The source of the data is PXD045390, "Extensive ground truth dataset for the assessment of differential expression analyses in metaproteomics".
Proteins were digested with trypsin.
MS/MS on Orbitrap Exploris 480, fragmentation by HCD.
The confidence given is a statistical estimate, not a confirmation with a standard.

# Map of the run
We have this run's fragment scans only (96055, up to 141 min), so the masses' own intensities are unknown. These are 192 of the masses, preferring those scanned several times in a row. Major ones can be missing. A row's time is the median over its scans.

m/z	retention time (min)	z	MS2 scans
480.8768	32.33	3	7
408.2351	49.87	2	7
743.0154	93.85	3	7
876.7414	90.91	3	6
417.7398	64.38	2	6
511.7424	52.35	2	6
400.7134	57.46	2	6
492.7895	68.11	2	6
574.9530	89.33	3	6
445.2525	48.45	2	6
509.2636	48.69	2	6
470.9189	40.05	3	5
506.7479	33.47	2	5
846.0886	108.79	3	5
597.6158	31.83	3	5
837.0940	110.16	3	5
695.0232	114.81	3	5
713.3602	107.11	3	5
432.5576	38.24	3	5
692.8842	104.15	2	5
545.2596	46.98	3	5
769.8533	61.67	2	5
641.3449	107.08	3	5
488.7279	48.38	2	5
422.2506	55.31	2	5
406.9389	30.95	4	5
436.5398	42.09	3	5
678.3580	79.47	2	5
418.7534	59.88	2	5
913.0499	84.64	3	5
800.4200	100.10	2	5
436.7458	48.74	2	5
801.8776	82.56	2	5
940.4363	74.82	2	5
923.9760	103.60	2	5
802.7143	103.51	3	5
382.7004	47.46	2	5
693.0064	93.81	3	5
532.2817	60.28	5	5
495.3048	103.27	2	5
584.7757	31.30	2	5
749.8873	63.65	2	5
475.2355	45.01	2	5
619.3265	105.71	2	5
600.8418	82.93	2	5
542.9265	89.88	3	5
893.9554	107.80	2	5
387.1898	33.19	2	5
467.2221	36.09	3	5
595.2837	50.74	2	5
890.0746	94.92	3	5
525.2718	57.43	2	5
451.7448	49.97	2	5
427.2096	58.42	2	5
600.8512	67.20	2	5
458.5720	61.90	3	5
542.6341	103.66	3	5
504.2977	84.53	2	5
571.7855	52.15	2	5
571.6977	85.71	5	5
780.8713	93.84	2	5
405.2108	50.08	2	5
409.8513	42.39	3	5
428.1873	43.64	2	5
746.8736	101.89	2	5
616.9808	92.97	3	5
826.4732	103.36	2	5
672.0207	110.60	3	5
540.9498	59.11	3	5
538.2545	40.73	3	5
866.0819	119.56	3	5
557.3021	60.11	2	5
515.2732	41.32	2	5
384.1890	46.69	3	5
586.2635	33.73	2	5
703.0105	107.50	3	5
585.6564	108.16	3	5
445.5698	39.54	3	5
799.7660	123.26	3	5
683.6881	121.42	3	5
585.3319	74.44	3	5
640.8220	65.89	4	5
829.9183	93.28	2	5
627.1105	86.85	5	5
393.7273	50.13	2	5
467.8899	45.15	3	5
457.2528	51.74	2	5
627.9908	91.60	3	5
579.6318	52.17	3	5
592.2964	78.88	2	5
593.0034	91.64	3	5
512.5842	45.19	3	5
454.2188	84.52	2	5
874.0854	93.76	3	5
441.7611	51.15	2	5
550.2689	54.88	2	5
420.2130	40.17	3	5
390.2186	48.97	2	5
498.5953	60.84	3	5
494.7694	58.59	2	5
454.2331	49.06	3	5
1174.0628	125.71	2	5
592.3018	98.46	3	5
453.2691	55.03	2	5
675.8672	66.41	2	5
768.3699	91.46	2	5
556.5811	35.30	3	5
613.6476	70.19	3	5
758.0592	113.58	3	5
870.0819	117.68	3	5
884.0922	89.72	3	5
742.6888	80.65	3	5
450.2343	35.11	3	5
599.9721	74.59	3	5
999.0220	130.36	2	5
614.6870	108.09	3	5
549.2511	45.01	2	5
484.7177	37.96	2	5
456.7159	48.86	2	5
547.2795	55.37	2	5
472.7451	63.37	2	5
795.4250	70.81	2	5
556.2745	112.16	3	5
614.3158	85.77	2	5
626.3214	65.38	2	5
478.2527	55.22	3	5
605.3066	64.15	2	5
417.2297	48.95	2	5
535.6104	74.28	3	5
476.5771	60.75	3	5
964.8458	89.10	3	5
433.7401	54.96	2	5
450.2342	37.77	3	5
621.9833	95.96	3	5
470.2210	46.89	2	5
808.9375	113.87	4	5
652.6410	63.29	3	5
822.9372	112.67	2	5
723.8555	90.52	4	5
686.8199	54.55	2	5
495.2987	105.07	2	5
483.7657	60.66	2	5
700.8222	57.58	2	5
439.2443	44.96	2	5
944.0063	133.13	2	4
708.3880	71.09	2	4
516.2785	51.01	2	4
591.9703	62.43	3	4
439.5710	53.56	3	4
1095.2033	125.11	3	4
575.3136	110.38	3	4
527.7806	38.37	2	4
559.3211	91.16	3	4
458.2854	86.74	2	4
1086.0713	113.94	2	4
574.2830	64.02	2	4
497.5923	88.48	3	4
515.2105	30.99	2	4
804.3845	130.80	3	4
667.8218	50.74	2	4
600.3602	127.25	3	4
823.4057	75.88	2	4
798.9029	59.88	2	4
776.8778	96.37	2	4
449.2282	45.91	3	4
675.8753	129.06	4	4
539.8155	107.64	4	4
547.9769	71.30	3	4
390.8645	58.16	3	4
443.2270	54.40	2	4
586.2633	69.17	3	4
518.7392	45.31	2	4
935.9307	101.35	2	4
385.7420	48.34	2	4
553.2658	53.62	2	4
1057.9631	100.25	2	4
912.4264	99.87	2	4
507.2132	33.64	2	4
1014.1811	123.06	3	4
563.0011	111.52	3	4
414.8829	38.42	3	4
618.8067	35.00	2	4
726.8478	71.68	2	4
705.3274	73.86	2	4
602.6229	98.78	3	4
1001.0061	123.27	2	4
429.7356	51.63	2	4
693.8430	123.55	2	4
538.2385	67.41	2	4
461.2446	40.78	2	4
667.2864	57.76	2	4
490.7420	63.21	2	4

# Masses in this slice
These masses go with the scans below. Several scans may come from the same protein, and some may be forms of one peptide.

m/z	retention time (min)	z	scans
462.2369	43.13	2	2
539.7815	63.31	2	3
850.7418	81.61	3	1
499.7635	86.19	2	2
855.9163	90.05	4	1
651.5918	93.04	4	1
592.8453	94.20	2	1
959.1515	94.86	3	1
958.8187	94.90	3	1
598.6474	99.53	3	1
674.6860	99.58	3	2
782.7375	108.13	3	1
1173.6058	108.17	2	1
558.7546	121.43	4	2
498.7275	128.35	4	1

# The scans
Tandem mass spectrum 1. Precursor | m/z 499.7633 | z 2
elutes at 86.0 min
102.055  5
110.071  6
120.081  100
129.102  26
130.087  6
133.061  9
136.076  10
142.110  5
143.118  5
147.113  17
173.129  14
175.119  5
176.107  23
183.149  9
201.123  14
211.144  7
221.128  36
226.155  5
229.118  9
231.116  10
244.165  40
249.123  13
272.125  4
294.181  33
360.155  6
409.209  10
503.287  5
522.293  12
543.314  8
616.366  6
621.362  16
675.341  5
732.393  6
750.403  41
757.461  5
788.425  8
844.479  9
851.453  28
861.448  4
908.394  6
Ions assigned:
- y1+ +K, 147.113
- y2+ +F, 294.181
- y3+ +D, 409.209
- y4+ +L, 522.293
- y5+ +V, 621.362
- y6+ +E, 750.403
- y7+ +T, 851.453
- b2+ +FT, 249.123
- y1-H2O+, 129.102
- y1-NH3+, 130.087
- y6-H2O+, 732.393
- b2-H2O+, 231.116
- b3-H2O+, 360.155
- a2+, 221.128
- EV-CO internal, 201.123
- EV internal, 229.118
- immonium E, 102.055
- immonium F, 120.081
Suggested sequence: FTEVLDFK (99%)

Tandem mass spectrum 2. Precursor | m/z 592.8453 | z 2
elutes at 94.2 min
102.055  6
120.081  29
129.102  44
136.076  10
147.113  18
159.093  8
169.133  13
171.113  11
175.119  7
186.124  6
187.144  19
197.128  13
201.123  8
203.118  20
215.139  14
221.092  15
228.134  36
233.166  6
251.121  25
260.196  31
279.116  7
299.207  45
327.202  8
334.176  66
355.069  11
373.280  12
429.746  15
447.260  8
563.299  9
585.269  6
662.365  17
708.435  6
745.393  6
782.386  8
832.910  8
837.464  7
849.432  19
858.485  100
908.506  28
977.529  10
Ions assigned:
- y1+ +R, 175.119
- y5+, 563.299
- y6+ +V, 662.365
- y8+ +PV, 858.485
- y8++, 429.746
- b2+ +LG, 171.113
- b3+ +G, 228.134
- b4+ +V, 327.202
- a4+, 299.207
Suggested sequence: LGGVPVVMLSGR (99%)

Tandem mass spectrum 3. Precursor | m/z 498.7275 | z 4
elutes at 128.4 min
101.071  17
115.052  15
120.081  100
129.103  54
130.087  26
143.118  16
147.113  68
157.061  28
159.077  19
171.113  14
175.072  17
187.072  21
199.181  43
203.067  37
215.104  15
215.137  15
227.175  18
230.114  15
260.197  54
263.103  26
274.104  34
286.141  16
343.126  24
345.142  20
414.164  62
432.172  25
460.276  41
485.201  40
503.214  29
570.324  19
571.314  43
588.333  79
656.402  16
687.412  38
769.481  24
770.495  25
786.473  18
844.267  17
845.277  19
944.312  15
Ions assigned: -
Suggested sequence: unidentified

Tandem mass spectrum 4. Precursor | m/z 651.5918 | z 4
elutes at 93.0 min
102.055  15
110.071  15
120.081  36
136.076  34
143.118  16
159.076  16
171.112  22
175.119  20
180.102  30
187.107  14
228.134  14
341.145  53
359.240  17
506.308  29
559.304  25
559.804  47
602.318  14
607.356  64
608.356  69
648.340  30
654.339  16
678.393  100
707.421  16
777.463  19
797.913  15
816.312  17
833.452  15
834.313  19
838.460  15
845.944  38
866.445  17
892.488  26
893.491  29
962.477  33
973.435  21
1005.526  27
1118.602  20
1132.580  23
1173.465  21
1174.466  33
Ions assigned: -
Suggested sequence: none found

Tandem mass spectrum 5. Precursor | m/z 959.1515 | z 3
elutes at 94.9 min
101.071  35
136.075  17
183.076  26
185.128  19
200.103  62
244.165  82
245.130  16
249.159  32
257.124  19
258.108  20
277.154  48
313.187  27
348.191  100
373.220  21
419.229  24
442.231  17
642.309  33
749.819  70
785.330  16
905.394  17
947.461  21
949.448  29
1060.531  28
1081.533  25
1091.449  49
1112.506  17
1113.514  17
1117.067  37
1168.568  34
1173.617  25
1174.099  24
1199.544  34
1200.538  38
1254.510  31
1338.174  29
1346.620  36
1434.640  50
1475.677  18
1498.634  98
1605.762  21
Ions assigned:
- y10+, 1081.533
- y11+ +S, 1168.568
- y16+, 1605.762
- y21++, 1060.531
- y23++ +II, 1173.617
- y27++, 1338.174
- b2+ +AQ, 200.103
- b3+ +G, 257.124
- b7+, 642.309
- b24++, 1117.067
- b2-NH3+, 183.076
- immonium Q, 101.071
- immonium Y, 136.075
Suggested sequence: AQGSGQIINLSSIGGHSVSPTAAVYC[+57.0215]ATK via the M+1 peak (90%)

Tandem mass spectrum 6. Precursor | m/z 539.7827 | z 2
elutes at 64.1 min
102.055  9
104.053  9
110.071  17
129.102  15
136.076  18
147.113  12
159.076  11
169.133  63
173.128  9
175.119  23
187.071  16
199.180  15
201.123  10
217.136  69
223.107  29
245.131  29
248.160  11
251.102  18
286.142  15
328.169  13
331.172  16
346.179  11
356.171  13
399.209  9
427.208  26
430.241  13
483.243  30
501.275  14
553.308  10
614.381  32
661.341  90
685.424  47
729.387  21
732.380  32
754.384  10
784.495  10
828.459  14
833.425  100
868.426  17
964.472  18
Ions assigned:
- y1+ +R, 175.119
- y5+, 661.341
- y5++, 331.172
- y6+ +A, 732.380
- y7+ +T, 833.425
- y8+ +M, 964.472
- b2+ +LM, 245.131
- b3+ +T, 346.179
- b3-H2O+, 328.169
- b4-H2O+, 399.209
- a2+, 217.136
- immonium M, 104.053
Suggested sequence: LMTAPNFQR via the M+1 peak (99%)

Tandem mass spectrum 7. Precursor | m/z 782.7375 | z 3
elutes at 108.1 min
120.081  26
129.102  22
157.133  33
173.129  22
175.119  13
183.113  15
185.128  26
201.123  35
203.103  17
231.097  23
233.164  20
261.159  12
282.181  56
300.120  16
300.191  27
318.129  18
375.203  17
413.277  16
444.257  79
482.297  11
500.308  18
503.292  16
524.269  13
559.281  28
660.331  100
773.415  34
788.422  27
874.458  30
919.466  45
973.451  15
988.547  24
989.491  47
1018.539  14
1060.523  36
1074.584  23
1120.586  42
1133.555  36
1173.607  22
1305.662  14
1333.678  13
Ions assigned:
- y1+ +R, 175.119
- y4+ +PTA, 444.257
- y5+ +D, 559.281
- y6+ +T, 660.331
- y7+ +I, 773.415
- y8+ +T, 874.458
- y9+ +D, 989.491
- y10+ +A, 1060.523
- b2+ +VT, 201.123
- b3+ +V, 300.191
- b4+ +I, 413.277
- b5+ +S, 500.308
- b12+, 1173.607
- b2-H2O+, 183.113
- b3-H2O+, 282.181
- b5-H2O+, 482.297
- a2+, 173.129
- LA-CO internal, 157.133
- LA internal, 185.128
- TT internal, 203.103
Suggested sequence: VTVISPGTTTSELADTITDPTAR (99%)
Probably mixed in: TESIDVMDAVGSAIR/2 at m/z 782.39, with b2+ 231.097, b3+ 318.129, y5+ 503.292, y8+ 788.422, y9+ 919.466, y10+ 1018.539, y11+ 1133.555, y13+ 1333.678

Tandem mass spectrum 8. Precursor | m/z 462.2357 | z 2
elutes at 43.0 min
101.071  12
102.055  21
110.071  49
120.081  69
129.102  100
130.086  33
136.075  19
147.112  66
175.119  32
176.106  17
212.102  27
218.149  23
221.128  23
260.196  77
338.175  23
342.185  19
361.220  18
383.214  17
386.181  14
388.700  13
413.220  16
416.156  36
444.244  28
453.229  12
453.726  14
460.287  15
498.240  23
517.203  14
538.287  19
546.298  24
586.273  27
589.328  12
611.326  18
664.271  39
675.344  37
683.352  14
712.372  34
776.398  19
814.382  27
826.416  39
Ions assigned:
- y1+ +K, 147.112
- y2+ +L, 260.196
- y4+ +YD, 538.287
- y5+ +H, 675.344
- y5++, 338.175
- y6+ +T, 776.398
- y6++, 388.700
- b3+ +FTH, 386.181
- b5+ +YD, 664.271
- y1-H2O+, 129.102
- y1-NH3+, 130.086
- a2+, 221.128
- precursor-H2O++, 453.229
- HYD internal, 416.156
- THYD internal, 517.203
- immonium H, 110.071
- immonium F, 120.081
- immonium Y, 136.075
Suggested sequence: FTHYDLK (99%)

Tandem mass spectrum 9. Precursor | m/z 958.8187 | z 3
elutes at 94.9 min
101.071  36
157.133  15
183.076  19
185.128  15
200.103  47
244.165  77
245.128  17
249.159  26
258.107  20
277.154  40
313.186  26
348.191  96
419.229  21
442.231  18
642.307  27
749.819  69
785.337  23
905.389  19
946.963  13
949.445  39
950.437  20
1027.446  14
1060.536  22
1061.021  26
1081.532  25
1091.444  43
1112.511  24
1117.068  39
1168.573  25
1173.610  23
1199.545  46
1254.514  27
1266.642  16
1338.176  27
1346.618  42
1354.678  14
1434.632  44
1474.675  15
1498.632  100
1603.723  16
Ions assigned:
- y10+, 1081.532
- y11+ +S, 1168.573
- y13+ +SV, 1354.678
- y19++, 946.963
- y21++ +NL, 1060.536
- y23++ +II, 1173.610
- y27++, 1338.176
- b2+ +AQ, 200.103
- b24++, 1117.068
- y14-NH3+, 1474.675
- b2-NH3+, 183.076
- immonium Q, 101.071
Suggested sequence: AQGSGQIINLSSIGGHSVSPTAAVYC[+57.0215]ATK (90%)
Probably mixed in: ALQEQFSYANEMM[+15.9949]IPK/2 at m/z 958.45, with b2+ 185.128, y2+ 244.165, b3+ 313.186, b4+ 442.231, y8+ 949.445, y9+ 1112.511, y10+ 1199.545, y11+ 1346.618, y13+ 1603.723

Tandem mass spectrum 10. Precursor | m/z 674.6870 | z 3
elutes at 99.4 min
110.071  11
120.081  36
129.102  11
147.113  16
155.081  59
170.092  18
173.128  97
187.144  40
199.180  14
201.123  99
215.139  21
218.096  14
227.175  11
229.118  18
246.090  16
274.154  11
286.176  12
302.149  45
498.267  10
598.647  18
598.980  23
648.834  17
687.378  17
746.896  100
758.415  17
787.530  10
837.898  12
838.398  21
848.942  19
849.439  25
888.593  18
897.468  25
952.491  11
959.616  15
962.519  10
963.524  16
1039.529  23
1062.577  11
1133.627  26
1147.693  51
Ions assigned:
- y7+, 687.378
- y8+ +A, 758.415
- y10+ +GH, 952.491
- y11+ +S, 1039.529
- y14++ +SAV, 648.834
- y16++ +PV, 746.896
- y18++ +GF, 848.942
- y19++ +P, 897.468
- y19+++, 598.647
- b2+ +DL, 229.118
- a2+, 201.123
- PGF internal, 302.149
- PGFPV internal, 498.267
- immonium H, 110.071
- immonium F, 120.081
- y19+++ M+1, 598.980
- y18++ M+1, 849.439
Suggested sequence: DLPGFPVSAVSGHAGEVVAGR (90%)

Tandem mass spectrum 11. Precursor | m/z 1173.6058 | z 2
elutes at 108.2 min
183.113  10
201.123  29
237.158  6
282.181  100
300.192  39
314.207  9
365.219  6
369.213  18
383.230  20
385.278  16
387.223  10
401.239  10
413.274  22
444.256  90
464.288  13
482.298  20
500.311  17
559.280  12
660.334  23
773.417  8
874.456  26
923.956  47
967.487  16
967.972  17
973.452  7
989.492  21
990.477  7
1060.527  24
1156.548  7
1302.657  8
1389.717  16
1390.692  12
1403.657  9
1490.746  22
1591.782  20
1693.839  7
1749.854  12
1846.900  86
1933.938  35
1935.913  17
Same neutral mass as scan 7, in a different charge state and at about the same time. Recurring here: that scan's b5+, y4+, y5+, y6+, y7+, y8+, y9+ and y10+.
Ions assigned:
- y4+, 444.256
- y5+ +D, 559.280
- y6+ +T, 660.334
- y7+ +I, 773.417
- y8+ +T, 874.456
- y9+ +D, 989.492
- y10+ +A, 1060.527
- y12+ +EL, 1302.657
- y14+ +TS, 1490.746
- y15+ +T, 1591.782
- y17+ +GT, 1749.854
- y18+ +P, 1846.900
- y18++, 923.956
- y19+ +S, 1933.938
- b2+ +VT, 201.123
- b3+ +V, 300.192
- b4+ +I, 413.274
- b5+ +S, 500.311
- b2-H2O+, 183.113
- b3-H2O+, 282.181
- b5-H2O+, 482.298
- a4+, 385.278
- TVI internal, 314.207
- TVIS internal, 401.239
Suggested sequence: VTVISPGTTTSELADTITDPTAR (99%)

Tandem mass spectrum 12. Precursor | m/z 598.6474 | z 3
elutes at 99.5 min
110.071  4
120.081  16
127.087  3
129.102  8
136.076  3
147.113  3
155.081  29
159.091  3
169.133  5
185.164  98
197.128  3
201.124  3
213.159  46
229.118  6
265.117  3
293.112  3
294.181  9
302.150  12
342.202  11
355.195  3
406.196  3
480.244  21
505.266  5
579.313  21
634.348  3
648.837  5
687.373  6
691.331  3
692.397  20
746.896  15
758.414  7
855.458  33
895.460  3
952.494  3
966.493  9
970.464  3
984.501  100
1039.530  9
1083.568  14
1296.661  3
Against scan 10, this peptide measures about 228.12 Da lighter. The peaks in common include scan 10's y7+, y8+, y10+, y11+, y14++ and y16++.
Ions assigned:
- y7+, 687.373
- y8+ +A, 758.414
- y10+ +GH, 952.494
- y11+ +S, 1039.530
- y14+ +SAV, 1296.661
- y14++, 648.837
- y16++ +PV, 746.896
- b2+ +PG, 155.081
- b3+ +F, 302.150
- a2+, 127.087
- PVSA internal, 355.195
- immonium H, 110.071
- immonium F, 120.081
Suggested sequence: PGFPVSAVSGHAGEVVAGR (90%)

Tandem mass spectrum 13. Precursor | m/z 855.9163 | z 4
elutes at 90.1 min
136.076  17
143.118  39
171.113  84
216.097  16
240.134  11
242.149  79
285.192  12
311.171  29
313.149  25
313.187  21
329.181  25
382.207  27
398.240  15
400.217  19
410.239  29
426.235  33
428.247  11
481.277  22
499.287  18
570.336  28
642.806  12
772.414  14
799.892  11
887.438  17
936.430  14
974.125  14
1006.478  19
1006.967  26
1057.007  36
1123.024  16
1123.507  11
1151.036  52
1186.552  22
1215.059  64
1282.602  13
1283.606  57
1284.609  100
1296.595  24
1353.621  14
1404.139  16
Ions assigned:
- y6+, 570.336
- y8+ +MA, 772.414
- y9+ +D, 887.438
- y21++, 1123.507
- b2+ +VA, 171.113
- b3+ +A, 242.149
- b4+ +A, 313.187
- b5+ +S, 400.217
- b6+ +V, 499.287
- b5-H2O+, 382.207
- b6-H2O+, 481.277
- a2+, 143.118
- a4+, 285.192
- ITN-H2O internal, 311.171
- ITN internal, 329.181
- VITN internal, 428.247
- immonium Y, 136.076
Suggested sequence: VAAASVITNYGAGM[+15.9949]TGNELSHDETKDMAPIGGAR (90%)

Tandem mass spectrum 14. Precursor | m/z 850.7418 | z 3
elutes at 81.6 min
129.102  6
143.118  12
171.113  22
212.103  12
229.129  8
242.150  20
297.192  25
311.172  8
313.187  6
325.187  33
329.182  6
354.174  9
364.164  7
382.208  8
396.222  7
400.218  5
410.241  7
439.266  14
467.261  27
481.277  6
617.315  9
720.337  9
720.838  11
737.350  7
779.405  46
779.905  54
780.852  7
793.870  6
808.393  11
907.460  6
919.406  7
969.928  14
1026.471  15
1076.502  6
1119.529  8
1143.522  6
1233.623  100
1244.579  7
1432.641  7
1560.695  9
Ions assigned:
- y10+, 1143.522
- y11+ +T, 1244.579
- y13+ +GM, 1432.641
- y15+ +GA, 1560.695
- y15++, 780.852
- y17++ +NY, 919.406
- y18++ +T, 969.928
- y19++ +I, 1026.471
- y21++ +SV, 1119.529
- b2+ +VA, 171.113
- b3+ +A, 242.150
- b4+ +A, 313.187
- b5+ +S, 400.218
- y1-H2O+, 129.102
- b5-H2O+, 382.208
- b6-H2O+, 481.277
- a2+, 143.118
- ITN-H2O internal, 311.172
- ITN internal, 329.182
Suggested sequence: VAAASVITNYGAGMTGNELSHEETK (90%)
Probably mixed in: AAPGGIPTQVAFSQEAR/2 at m/z 850.44, with b5+ 354.174, b6+ 467.261, y7+ 808.393, y8+ 907.460, y11+ 1233.623

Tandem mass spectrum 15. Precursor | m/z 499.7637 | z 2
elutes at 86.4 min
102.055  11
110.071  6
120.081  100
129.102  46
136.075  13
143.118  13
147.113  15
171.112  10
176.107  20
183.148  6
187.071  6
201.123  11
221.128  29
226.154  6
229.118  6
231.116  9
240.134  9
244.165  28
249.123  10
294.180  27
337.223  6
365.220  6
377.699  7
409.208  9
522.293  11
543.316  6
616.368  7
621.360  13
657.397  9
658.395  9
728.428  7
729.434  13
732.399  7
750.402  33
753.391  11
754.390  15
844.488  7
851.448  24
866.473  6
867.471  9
The same precursor as scan 1 and at about the same time. The peaks in common include scan 1's b2+, y1+, y2+, y3+, y4+, y5+, y6+ and y7+.
Ions assigned:
- y1+ +K, 147.113
- y2+ +F, 294.180
- y3+ +D, 409.208
- y4+ +L, 522.293
- y5+ +V, 621.360
- y6+ +E, 750.402
- y7+ +T, 851.448
- b2+ +FT, 249.123
- y1-H2O+, 129.102
- y6-H2O+, 732.399
- b2-H2O+, 231.116
- a2+, 221.128
- EV-CO internal, 201.123
- EV internal, 229.118
- immonium E, 102.055
- immonium F, 120.081
Suggested sequence: FTEVLDFK (99%)

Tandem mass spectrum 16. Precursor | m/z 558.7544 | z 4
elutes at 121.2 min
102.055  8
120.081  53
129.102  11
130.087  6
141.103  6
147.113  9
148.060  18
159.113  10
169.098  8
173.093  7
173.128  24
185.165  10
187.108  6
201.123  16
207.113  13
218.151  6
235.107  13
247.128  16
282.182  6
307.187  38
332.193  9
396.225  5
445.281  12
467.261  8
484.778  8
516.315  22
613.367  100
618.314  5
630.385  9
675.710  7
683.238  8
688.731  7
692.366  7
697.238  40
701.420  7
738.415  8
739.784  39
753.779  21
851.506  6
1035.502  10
Ions assigned: -
Suggested sequence: unknown

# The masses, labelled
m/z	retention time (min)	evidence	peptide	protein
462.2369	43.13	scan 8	FTHYDLK	DUF1883 domain-containing protein (Q1MIA7)
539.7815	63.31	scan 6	LMTAPNFQR via the M+1 peak	DUF1883 domain-containing protein (Q1MIA7)
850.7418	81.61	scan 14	VAAASVITNYGAGMTGNELSHEETK	punA
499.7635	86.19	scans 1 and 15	FTEVLDFK	DUF1883 domain-containing protein (Q1MIA7)
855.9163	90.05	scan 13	VAAASVITNYGAGM[+15.9949]TGNELSHDETKDMAPIGGAR	a variant or close relative of punA
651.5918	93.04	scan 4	unknown	-
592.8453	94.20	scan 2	LGGVPVVMLSGR	punA
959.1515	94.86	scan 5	AQGSGQIINLSSIGGHSVSPTAAVYC[+57.0215]ATK via the M+1 peak	Serine 3-dehydrogenase (Q1MML8)
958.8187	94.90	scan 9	AQGSGQIINLSSIGGHSVSPTAAVYC[+57.0215]ATK	Serine 3-dehydrogenase (Q1MML8)
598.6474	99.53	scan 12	PGFPVSAVSGHAGEVVAGR	punA
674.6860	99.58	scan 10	DLPGFPVSAVSGHAGEVVAGR	punA
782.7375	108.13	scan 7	VTVISPGTTTSELADTITDPTAR	Serine 3-dehydrogenase (Q1MML8)
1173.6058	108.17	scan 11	VTVISPGTTTSELADTITDPTAR	Serine 3-dehydrogenase (Q1MML8)
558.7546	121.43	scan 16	unknown	-
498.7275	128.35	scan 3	unknown	-

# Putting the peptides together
- Scans 1, 6, 8 and 15: 3 peptides of DUF1883 domain-containing protein (RL1808, Q1MIA7, Rhizobium johnstonii). These scans cover residues 8-14 and 34-50 of its 103 residues.
- Scans 2, 10, 12, 13 and 14: 5 peptides of Purine nucleoside phosphorylase (punA, Q1MMW2, Rhizobium johnstonii) or of its close relatives.
- Scans 5, 7, 9 and 11: 2 peptides of Serine 3-dehydrogenase (RL0294, Q1MML8, Rhizobium johnstonii). These scans cover residues 131-159 and 178-200 of its 244 residues.